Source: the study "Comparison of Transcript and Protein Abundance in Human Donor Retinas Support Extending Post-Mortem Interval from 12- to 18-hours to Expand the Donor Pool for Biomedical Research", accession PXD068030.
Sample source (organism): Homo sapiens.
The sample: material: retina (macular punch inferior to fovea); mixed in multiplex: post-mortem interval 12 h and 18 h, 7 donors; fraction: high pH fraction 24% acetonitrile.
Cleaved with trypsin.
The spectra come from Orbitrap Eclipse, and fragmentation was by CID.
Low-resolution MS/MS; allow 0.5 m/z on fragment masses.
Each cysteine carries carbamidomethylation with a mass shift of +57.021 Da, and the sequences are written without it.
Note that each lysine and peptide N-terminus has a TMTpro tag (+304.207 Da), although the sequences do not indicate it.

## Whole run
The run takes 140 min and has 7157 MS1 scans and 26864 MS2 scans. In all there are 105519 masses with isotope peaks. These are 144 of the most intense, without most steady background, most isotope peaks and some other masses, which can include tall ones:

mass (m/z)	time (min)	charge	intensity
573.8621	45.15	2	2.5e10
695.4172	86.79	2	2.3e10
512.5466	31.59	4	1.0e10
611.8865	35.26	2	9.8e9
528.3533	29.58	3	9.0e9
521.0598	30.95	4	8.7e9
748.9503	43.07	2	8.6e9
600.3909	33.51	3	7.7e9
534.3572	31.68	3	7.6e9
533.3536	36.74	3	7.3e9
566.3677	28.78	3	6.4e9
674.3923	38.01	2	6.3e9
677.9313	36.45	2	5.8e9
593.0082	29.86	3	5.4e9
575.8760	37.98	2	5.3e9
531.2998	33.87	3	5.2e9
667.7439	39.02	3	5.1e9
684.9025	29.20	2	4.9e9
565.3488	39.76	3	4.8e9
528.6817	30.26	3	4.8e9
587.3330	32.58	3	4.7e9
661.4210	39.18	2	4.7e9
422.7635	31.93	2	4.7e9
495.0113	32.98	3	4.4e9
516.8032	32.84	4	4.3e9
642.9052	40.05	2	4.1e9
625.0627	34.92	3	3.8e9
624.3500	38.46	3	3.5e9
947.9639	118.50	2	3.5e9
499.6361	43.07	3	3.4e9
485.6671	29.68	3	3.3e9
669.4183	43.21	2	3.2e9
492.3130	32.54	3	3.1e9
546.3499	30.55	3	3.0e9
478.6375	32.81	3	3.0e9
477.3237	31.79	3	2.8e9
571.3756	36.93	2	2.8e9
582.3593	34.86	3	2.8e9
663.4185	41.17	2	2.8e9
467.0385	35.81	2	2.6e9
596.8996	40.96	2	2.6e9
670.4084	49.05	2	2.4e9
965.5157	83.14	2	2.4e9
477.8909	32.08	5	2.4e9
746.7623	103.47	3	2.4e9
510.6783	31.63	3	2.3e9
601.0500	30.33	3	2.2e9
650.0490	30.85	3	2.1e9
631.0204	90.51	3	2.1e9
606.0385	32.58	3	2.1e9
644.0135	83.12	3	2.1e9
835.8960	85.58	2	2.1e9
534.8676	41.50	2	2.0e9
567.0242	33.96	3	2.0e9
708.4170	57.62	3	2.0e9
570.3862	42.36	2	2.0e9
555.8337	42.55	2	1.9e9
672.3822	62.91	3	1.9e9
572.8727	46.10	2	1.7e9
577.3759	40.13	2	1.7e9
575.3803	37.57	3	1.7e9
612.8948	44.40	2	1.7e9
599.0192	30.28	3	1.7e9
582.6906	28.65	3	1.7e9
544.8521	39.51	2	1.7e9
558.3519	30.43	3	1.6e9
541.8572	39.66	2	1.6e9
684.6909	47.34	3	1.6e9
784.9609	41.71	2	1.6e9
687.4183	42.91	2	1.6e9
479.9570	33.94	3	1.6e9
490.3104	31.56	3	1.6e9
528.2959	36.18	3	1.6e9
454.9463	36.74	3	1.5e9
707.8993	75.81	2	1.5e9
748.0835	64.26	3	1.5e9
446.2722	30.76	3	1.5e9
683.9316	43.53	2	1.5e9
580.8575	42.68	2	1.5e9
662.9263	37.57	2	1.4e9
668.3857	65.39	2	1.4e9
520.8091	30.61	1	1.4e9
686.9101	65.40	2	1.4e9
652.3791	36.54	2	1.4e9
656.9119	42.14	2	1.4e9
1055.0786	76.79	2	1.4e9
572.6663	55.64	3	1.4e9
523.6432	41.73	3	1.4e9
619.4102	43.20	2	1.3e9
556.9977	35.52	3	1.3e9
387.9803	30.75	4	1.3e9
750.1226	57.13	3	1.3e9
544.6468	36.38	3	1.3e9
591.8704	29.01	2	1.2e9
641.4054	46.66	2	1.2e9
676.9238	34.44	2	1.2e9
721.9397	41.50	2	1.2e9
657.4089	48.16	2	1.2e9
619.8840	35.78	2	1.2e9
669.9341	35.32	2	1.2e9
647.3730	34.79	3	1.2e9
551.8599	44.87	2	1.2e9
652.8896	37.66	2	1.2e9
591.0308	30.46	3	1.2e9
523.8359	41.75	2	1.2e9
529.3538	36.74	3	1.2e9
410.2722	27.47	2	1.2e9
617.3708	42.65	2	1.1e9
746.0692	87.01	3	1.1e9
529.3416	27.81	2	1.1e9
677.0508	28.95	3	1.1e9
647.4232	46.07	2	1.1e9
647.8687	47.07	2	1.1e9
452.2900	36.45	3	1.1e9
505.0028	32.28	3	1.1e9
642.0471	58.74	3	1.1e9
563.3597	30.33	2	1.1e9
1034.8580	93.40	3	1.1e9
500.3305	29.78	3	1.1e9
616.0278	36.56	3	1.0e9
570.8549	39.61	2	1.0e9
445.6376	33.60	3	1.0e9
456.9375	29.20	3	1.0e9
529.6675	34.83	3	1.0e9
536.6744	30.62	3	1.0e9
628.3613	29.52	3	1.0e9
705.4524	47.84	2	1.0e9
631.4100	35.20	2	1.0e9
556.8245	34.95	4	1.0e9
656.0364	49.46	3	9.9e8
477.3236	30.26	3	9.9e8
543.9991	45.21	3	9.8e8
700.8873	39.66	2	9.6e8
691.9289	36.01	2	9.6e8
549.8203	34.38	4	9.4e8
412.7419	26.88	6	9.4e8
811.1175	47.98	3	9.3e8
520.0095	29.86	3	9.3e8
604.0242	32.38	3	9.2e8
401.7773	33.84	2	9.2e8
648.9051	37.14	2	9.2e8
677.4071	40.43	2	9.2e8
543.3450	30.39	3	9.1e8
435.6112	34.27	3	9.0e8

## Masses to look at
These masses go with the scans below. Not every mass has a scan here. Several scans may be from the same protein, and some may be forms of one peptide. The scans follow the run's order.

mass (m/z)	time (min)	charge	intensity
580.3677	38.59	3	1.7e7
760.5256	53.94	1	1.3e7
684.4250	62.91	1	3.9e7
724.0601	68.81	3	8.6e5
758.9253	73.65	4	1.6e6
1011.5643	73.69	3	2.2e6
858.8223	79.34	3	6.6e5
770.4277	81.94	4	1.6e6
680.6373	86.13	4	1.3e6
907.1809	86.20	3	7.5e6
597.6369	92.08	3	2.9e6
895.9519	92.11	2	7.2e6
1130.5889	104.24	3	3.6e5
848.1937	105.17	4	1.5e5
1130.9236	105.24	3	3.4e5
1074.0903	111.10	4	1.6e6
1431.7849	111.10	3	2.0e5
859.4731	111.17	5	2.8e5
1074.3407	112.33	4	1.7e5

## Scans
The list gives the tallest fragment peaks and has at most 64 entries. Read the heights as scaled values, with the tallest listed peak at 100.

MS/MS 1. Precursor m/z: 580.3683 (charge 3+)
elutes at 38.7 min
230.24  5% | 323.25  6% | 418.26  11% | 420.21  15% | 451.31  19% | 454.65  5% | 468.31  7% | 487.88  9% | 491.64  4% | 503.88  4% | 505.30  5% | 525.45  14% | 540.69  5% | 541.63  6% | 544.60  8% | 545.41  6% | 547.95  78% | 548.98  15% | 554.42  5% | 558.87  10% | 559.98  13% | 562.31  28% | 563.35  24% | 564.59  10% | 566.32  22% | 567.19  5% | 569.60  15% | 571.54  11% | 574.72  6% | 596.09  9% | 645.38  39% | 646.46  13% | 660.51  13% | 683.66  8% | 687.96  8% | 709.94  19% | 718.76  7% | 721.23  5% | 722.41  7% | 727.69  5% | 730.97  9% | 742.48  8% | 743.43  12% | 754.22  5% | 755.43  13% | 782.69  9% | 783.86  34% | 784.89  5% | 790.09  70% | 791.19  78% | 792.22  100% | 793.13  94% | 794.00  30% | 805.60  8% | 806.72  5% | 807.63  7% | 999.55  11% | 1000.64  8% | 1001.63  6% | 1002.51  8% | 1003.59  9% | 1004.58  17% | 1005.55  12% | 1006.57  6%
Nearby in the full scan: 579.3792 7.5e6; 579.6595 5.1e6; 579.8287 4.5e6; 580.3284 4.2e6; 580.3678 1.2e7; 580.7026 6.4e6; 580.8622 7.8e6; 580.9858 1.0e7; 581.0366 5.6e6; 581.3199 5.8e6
Leading candidate: DELKPPK
Confidence: 0.70
Other candidates: -
Fragment annotation: 323.25 y3++, 420.21 b1+, 451.31 y1+, 547.95 b4++, 596.09 y5++, 645.38 y3+, 646.46 y3+ iso1, 660.51 y6++

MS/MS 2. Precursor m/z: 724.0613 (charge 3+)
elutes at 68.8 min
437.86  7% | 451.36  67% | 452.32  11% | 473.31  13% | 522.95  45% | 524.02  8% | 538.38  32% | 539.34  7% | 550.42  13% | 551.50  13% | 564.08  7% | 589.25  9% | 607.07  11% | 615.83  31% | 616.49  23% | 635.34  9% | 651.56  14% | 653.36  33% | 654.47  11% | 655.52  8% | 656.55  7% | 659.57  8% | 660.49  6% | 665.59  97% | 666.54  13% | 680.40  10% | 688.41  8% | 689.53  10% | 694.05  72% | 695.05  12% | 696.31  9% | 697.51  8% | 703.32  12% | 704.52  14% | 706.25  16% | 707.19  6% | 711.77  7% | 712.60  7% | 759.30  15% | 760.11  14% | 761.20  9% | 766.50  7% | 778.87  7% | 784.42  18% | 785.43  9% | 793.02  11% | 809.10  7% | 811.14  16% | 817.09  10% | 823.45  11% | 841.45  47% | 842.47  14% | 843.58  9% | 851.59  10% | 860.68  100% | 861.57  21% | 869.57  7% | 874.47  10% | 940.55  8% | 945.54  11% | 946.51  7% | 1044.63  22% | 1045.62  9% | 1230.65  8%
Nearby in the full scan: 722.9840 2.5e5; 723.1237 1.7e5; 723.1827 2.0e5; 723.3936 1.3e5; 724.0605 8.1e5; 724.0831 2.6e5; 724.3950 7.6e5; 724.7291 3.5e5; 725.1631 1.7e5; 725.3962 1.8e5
Leading candidate: DGNLGLAVGEVGMDSK
Confidence: 0.99
Other candidates: -
Fragment annotation: 451.36 y1+, 452.32 y1+ iso1, 522.95 b8++, 538.38 y2+, 539.34 y2+ iso1, 564.08 y8++, 607.07 b10-H2O++, 615.83 b10++, 653.36 y3+, 654.47 y3+ iso1, 665.59 b11++, 694.05 b12++, 704.52 b4+, 759.30 b13++, 766.50 y4-H2O+, 784.42 y4+, 785.43 y4+ iso1, 817.09 b14++, 823.45 y5-H2O+, 841.45 y5+, 842.47 y5+ iso1, 851.59 b15-H2O++, 860.68 b15++, 874.47 b6+, 940.55 y6+, 945.54 b7+, 946.51 b7+ iso1, 1044.63 b8+, 1045.62 b8+ iso1, 1230.65 b10+

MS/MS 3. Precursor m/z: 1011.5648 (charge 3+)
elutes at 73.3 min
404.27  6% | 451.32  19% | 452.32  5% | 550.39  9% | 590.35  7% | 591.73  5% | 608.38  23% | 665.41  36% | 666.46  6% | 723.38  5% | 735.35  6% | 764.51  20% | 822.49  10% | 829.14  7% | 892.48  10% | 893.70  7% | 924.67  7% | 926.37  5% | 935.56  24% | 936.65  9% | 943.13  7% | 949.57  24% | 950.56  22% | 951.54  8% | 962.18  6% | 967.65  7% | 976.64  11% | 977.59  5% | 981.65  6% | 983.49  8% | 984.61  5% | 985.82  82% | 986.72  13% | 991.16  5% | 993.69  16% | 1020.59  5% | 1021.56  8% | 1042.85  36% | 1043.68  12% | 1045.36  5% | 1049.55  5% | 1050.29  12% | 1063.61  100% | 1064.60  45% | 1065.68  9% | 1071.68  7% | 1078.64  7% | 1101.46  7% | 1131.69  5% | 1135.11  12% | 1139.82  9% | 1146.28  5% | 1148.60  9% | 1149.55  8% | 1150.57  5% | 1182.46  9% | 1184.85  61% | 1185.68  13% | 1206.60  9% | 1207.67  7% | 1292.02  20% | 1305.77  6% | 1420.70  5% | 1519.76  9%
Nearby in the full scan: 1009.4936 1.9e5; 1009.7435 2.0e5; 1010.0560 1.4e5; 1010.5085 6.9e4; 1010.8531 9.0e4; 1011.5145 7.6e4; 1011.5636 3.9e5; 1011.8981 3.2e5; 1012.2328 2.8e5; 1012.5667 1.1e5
Leading candidate: TTDISIQPPSAQLEVQAGQVDVK
Confidence: 0.99
Other candidates: -
Fragment annotation: 451.32 y1+, 452.32 y1+ iso1, 550.39 y2+, 665.41 y3+, 666.46 y3+ iso1, 735.35 b4+, 764.51 y4+, 822.49 b5+, 829.14 b13++, 892.48 y5+, 935.56 b6+, 936.65 b6+ iso1, 943.13 b15++, 949.57 y6+, 976.64 y16-H2O++, 985.82 y16++, 1020.59 y7+, 1042.85 b17++, 1049.55 y17++, 1063.61 b7+, 1064.60 b7+ iso1, 1131.69 y8-NH3+, 1135.11 b19++, 1148.60 y8+, 1184.85 b20++, 1206.60 y20++, 1292.02 b22++

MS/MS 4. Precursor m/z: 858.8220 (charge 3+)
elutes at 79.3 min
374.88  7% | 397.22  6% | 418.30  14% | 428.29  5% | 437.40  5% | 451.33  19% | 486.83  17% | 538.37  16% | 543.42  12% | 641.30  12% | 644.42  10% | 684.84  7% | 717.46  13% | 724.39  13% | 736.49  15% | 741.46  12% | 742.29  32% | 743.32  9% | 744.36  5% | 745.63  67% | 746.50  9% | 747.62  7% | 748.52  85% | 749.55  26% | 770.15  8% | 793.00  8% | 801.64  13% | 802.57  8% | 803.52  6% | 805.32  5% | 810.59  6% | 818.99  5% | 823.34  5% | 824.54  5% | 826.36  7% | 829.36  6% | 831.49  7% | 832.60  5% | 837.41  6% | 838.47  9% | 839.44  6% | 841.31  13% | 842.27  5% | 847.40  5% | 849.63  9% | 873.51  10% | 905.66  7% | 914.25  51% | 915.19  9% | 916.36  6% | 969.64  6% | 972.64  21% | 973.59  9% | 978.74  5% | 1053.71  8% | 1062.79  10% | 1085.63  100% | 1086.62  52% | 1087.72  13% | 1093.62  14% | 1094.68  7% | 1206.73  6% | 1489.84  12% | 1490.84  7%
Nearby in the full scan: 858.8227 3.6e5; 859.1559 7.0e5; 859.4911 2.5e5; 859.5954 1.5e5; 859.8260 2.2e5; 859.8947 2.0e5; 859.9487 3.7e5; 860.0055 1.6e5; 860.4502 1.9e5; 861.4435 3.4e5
Leading candidate: LPETQVLPGEIDETPLSK
Confidence: 0.99
Other candidates: -
Fragment annotation: 374.88 y4++, 418.30 b1+, 451.33 y1+, 486.83 b6++, 538.37 y2+, 543.42 b7++, 644.42 b3+, 684.84 b10++, 717.46 a4+, 736.49 y11-H2O++, 741.46 b11++, 745.63 y11++, 748.52 y4+, 749.55 y4+ iso1, 793.00 y12-H2O++, 831.49 y5-H2O+, 849.63 y5+, 873.51 b5+, 914.25 b14++, 972.64 b6+, 973.59 b6+ iso1, 978.74 y6+, 1053.71 b17-H2O++, 1062.79 b17++, 1085.63 b7+, 1086.62 b7+ iso1, 1093.62 y7+, 1094.68 y7+ iso1, 1206.73 y8+, 1489.84 y11+, 1490.84 y11+ iso1

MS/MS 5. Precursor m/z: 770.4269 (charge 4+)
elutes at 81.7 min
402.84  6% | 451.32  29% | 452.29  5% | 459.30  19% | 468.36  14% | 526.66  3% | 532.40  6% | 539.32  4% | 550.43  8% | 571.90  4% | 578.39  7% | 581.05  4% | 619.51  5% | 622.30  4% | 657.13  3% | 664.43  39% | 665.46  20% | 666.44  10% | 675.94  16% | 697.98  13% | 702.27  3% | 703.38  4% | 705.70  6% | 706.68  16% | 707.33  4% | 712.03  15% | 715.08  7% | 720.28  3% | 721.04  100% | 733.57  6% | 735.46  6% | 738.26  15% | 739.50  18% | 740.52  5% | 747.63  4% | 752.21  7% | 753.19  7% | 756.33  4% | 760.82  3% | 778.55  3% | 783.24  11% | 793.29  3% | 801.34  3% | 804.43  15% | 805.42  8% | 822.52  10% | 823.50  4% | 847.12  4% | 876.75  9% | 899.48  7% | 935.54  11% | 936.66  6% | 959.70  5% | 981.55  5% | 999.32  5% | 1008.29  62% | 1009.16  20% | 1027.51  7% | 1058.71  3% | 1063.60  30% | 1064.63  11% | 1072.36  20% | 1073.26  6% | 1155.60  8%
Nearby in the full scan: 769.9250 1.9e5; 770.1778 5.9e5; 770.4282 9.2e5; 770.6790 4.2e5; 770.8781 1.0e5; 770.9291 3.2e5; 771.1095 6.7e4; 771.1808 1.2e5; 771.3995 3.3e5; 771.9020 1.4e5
Leading candidate: TTDLSIQPPSTDLELQAGQLDVK at M+1
Confidence: 0.95
Other candidates: -
Fragment annotation: 451.32 y1+, 452.29 y1+ iso1, 468.36 b6++, 550.43 y2+, 622.30 b3+, 665.46 y3+, 666.44 y3+ iso1, 735.46 b4+, 778.55 y4+, 804.43 b5-H2O+, 805.42 b5-H2O+ iso1, 822.52 b5+, 823.50 b5+ iso1, 935.54 b6+, 936.66 b6+ iso1, 959.70 y15++, 1008.29 y16++, 1063.60 b7+, 1064.63 b7+ iso1, 1072.36 y17++

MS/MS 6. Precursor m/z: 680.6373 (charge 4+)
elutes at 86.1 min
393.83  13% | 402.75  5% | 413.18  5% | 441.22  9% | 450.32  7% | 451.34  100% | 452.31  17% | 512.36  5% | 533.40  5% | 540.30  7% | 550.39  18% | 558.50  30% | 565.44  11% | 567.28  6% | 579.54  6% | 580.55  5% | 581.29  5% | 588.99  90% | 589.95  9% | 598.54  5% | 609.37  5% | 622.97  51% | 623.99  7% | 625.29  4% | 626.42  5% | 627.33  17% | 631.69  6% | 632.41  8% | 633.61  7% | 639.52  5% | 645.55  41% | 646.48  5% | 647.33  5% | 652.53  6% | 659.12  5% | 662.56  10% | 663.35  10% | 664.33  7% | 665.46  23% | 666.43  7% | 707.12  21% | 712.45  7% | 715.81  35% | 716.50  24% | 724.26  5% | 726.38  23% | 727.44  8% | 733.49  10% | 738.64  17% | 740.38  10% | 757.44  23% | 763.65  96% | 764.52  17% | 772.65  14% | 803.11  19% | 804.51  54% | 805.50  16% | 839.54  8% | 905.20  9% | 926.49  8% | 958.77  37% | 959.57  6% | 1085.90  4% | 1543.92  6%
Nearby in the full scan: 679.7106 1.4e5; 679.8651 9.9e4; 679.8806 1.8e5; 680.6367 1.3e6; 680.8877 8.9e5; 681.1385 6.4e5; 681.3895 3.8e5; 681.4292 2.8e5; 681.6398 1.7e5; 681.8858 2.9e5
Leading candidate: VEVTAPDVEVSLPSVEVDVK
Confidence: 0.99
Other candidates: -
Fragment annotation: 451.34 y1+, 452.31 y1+ iso1, 540.30 y7++, 550.39 y2+, 558.50 b8++, 588.99 y8++, 622.97 b9++, 632.41 b3+, 645.55 y9++, 663.35 b10-H2O++, 665.46 y3+, 666.43 y3+ iso1, 707.12 b11-H2O++, 715.81 b11++, 733.49 b4+, 738.64 y11++, 763.65 b12-H2O++, 764.52 y4+, 772.65 b12++, 803.11 y12++, 804.51 b5+, 805.50 b5+ iso1, 905.20 b15-H2O++, 958.77 y15++, 1543.92 b12+

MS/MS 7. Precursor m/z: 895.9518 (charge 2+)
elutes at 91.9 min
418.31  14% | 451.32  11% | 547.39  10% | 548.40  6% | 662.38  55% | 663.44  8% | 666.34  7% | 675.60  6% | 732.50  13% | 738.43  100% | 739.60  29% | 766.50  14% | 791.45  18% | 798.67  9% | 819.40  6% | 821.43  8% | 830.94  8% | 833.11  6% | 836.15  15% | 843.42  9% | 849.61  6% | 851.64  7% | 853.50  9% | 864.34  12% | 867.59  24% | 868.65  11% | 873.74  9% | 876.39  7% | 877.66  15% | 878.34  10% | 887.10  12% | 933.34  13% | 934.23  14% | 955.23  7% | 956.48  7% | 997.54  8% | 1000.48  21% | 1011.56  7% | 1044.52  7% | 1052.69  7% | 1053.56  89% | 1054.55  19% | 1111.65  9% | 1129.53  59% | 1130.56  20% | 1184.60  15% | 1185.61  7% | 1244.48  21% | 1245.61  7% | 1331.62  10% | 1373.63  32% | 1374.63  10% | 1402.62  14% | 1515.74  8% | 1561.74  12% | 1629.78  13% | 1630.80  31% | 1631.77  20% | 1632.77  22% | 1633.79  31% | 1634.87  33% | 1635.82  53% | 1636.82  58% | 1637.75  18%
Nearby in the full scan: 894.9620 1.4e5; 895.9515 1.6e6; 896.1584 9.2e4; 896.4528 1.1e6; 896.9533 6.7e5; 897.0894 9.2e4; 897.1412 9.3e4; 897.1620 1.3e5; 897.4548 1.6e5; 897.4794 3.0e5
Leading candidate: LEDEFDMFALTR
Confidence: 0.99
Other candidates: -
Fragment annotation: 418.31 b1+, 547.39 b2+, 662.38 b3+, 663.44 b3+ iso1, 738.43 y6+, 739.60 y6+ iso1, 791.45 b4+, 853.50 y7+, 887.10 precursor-H2O++, 1000.48 y8+, 1053.56 b6+, 1054.55 b6+ iso1, 1129.53 y9+, 1130.56 y9+ iso1, 1184.60 b7+, 1185.61 b7+ iso1, 1244.48 y10+, 1245.61 y10+ iso1, 1331.62 b8+, 1373.63 y11+, 1374.63 y11+ iso1, 1402.62 b9+, 1515.74 b10+

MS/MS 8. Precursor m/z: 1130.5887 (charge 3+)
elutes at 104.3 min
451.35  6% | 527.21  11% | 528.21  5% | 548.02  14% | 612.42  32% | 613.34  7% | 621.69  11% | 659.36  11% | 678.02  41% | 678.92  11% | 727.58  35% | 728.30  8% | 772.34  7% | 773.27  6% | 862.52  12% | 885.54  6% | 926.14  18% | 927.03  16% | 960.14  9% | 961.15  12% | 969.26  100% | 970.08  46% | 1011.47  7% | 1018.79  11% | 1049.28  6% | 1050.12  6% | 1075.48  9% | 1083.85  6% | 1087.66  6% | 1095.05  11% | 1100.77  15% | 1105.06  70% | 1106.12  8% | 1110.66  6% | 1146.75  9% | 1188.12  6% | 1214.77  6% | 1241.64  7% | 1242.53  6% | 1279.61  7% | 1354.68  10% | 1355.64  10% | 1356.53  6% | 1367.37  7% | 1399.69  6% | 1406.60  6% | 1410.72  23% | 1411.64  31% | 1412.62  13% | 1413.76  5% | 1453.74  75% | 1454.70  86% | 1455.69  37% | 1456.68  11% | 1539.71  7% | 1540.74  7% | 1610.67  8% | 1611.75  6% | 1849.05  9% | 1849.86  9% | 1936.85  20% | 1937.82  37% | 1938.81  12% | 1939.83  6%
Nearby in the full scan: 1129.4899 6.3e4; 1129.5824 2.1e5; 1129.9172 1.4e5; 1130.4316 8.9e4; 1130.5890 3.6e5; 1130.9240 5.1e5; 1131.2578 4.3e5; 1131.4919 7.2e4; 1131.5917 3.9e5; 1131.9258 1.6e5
Leading candidate: VMSEM[+15.9949]LTELVPTQAEPADLELLQELNR
Confidence: 0.50
Other candidates: VM[+15.9949]SEMLTELVPTQAEPADLELLQELNR (prob. 0.40)
Positional isomers that this scan does not fully resolve.
Fragment annotation for the first candidate: 621.69 y10++ or b8++, 659.36 y5+, 678.02 b9++, 727.58 b10++, 772.34 y6+, 885.54 y7+, 926.14 b14++, 960.14 y17-H2O++, 969.26 y17++, 1011.47 b6+, 1018.79 y18++, 1075.48 y19++, 1110.66 y9-NH3+, 1241.64 b8+, 1354.68 b9+, 1355.64 b9+ iso1, 1410.72 y12+, 1453.74 b10+, 1539.71 y13+, 1540.74 y13+ iso1, 1610.67 y14+, 1611.75 y14+ iso1, 1936.85 y17+

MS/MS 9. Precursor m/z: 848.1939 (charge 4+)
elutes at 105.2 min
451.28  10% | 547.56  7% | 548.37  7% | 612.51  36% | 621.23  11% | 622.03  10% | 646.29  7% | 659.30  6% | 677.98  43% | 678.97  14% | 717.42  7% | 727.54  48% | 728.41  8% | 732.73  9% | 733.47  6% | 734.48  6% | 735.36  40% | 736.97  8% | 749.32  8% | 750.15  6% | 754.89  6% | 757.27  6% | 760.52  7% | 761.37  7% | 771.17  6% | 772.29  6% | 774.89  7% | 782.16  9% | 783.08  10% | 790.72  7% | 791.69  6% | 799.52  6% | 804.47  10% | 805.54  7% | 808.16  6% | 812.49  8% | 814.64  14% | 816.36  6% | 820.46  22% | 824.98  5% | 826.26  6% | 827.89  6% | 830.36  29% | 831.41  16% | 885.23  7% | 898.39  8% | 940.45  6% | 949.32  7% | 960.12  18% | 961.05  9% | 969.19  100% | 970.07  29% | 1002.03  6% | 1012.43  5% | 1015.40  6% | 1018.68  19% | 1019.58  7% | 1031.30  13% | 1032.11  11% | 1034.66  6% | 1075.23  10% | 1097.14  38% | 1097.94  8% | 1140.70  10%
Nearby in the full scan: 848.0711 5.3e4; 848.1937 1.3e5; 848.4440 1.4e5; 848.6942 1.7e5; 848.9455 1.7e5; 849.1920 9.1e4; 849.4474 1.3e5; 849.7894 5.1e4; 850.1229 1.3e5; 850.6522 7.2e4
Leading candidate: VMSEM[+15.9949]LTELVPTQAEPADLELLQELNR
Confidence: 0.50
Other candidates: VM[+15.9949]SEMLTELVPTQAEPADLELLQELNR (prob. 0.40)
Positional isomers that this scan does not fully resolve.
Fragment annotation for the first candidate: 659.30 y5+, 677.98 b9++, 727.54 b10++, 733.47 b4-H2O+, 898.39 b5+, 960.12 y17-H2O++, 969.19 y17++, 1018.68 y18++, 1075.23 y19++

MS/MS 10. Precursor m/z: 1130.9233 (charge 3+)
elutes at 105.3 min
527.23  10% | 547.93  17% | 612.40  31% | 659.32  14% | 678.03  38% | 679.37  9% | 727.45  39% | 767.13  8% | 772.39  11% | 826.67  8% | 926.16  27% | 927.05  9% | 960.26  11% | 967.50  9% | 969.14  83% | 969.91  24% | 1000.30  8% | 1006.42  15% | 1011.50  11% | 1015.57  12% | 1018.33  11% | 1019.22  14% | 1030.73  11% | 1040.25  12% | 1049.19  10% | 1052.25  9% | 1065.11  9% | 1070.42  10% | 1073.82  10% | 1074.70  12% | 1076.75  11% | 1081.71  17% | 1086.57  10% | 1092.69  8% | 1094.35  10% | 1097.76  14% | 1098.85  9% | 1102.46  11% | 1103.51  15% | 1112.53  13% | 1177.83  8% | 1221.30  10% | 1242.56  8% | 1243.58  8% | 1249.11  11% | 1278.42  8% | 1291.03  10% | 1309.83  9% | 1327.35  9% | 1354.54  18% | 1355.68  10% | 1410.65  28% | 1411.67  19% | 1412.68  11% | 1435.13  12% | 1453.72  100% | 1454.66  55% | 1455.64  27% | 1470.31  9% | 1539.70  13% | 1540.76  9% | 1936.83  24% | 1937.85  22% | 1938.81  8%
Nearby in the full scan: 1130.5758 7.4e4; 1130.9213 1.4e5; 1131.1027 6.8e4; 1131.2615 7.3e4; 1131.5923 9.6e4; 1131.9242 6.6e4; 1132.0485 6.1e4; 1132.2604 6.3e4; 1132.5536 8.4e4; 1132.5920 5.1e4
Leading candidate: VM[+15.9949]SEMLTELVPTQAEPADLELLQELNR at M+1
Confidence: 0.55
Other candidates: VMSEM[+15.9949]LTELVPTQAEPADLELLQELNR at M+1 (prob. 0.35)
Positional isomers that this scan does not fully resolve.
Fragment annotation for the first candidate: 659.32 y5+, 678.03 b9++, 727.45 b10++, 767.13 b4+, 772.39 y6+, 826.67 b12++, 926.16 b14++, 969.14 y17++, 1011.50 b6+, 1018.33 y18++, 1074.70 b17++, 1112.53 b7+, 1242.56 y10+, 1309.83 b21++, 1354.54 b9+, 1355.68 b9+ iso1, 1410.65 y12+, 1411.67 y12+ iso1, 1453.72 b10+, 1454.66 b10+ iso1, 1539.70 y13+, 1540.76 y13+ iso1, 1936.83 y17+, 1937.85 y17+ iso1

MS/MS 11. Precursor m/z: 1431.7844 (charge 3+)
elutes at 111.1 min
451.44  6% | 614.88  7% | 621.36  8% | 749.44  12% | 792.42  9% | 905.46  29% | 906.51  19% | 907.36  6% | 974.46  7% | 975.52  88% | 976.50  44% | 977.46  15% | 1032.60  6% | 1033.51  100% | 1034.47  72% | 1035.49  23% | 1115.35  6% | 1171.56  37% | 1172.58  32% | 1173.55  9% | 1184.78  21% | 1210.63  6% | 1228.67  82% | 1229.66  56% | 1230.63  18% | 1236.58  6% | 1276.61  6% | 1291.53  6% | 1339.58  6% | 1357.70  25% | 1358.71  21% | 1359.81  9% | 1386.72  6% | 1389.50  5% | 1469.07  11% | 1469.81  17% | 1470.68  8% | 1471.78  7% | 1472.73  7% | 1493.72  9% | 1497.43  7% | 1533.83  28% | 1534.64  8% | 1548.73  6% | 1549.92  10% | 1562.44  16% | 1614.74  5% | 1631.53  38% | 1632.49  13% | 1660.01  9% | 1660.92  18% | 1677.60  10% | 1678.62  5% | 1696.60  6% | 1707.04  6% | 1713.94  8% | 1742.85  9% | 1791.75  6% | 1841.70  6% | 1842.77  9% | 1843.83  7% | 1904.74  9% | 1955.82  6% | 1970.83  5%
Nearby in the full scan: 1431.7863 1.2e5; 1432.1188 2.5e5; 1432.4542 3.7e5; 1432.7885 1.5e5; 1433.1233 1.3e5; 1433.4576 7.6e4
Leading candidate: ATDLSIQPPSADLEVQAVQVDVELLEGPVPEGAGLK
Confidence: 0.90
Other candidates: -
Fragment annotation: 451.44 y1+, 614.88 y10++, 621.36 y3+, 749.44 y5+, 792.42 b5+, 905.46 b6+, 906.51 b6+ iso1, 975.52 y7+, 976.50 y7+ iso1, 1033.51 b7+, 1034.47 b7+ iso1, 1171.56 y9+, 1172.58 y9+ iso1, 1228.67 y10+, 1229.66 y10+ iso1, 1357.70 y11+, 1358.71 y11+ iso1, 1469.07 b25++, 1660.01 b29++, 1742.85 b14+

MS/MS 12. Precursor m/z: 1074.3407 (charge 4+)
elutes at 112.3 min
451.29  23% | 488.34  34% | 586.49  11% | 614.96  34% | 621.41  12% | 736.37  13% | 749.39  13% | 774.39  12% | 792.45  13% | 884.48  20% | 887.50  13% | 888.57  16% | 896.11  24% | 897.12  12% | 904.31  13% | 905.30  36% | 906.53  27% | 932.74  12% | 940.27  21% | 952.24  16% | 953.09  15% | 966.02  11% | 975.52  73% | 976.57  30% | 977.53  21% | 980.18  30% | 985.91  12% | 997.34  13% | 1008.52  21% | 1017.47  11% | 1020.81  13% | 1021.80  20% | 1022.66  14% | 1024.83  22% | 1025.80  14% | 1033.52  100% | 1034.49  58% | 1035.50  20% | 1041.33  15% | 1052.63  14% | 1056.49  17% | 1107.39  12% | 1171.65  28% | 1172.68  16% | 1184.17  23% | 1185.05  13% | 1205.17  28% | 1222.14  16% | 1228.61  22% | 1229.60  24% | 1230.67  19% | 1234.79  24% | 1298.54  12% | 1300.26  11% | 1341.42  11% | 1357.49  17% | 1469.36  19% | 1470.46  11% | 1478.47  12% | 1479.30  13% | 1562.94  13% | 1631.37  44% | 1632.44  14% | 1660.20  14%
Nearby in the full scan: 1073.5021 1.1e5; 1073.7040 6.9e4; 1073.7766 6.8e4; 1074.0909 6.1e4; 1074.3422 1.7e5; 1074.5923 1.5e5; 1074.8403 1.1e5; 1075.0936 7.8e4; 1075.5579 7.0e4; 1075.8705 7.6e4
Leading candidate: ATDLSIQPPSADLEVQAVQVDVELLEGPVPEGAGLK at M+1
Confidence: 0.85
Other candidates: -
Fragment annotation: 451.29 y1+, 488.34 y7++, 586.49 y9++, 614.96 y10++, 621.41 y3+, 749.39 y5+, 774.39 b5-H2O+, 792.45 b5+ or y13++, 887.50 b6-H2O+, 905.30 b6+, 975.52 y7+, 976.57 y7+ iso1, 1033.52 b7+, 1034.49 b7+ iso1, 1171.65 y9+, 1172.68 y9+ iso1, 1184.17 b20++, 1228.61 y10+, 1631.37 y29++

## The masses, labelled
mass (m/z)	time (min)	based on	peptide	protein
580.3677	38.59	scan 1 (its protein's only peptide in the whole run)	DELKPPK (uncertain)	NFYC, if the peptide is right (rests on one peptide)
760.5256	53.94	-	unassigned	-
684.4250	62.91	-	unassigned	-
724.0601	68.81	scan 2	DGNLGLAVGEVGMDSK	AHNAK2
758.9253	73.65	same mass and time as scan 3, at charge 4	TTDISIQPPSAQLEVQAGQVDVK	AHNAK2
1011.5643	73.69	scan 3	TTDISIQPPSAQLEVQAGQVDVK	AHNAK2
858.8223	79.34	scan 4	LPETQVLPGEIDETPLSK	AHNAK2
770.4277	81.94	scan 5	TTDLSIQPPSTDLELQAGQLDVK at M+1	AHNAK2
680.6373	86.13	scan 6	VEVTAPDVEVSLPSVEVDVK	AHNAK2
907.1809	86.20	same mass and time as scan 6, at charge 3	VEVTAPDVEVSLPSVEVDVK	AHNAK2
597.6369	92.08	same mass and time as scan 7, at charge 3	LEDEFDMFALTR	TOM1
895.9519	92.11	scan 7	LEDEFDMFALTR	TOM1
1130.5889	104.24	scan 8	VMSEM[+15.9949]LTELVPTQAEPADLELLQELNR (site uncertain)	TOM1
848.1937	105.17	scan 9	VMSEM[+15.9949]LTELVPTQAEPADLELLQELNR (site uncertain)	TOM1
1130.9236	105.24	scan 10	VM[+15.9949]SEMLTELVPTQAEPADLELLQELNR at M+1 (site uncertain)	TOM1
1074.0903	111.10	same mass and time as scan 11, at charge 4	ATDLSIQPPSADLEVQAVQVDVELLEGPVPEGAGLK	AHNAK2
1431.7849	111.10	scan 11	ATDLSIQPPSADLEVQAVQVDVELLEGPVPEGAGLK	AHNAK2
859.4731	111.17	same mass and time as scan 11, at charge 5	ATDLSIQPPSADLEVQAVQVDVELLEGPVPEGAGLK	AHNAK2
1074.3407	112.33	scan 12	ATDLSIQPPSADLEVQAVQVDVELLEGPVPEGAGLK at M+1	AHNAK2

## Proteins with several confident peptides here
- Scans 2, 3, 4, 5, 6, 11 and 12: 6 peptides of Protein AHNAK2 (AHNAK2, Q8IVF2). These scans cover residues 1373-1395, 2270-2289, 2693-2715, 3518-3553, 4683-4698 and 5315-5332 of its 5795 residues.
- Scans 7, 8, 9 and 10: 2 peptides of Target of Myb1 membrane trafficking protein (TOM1, O60784). These scans cover residues 233-259 and 362-373 of its 492 residues.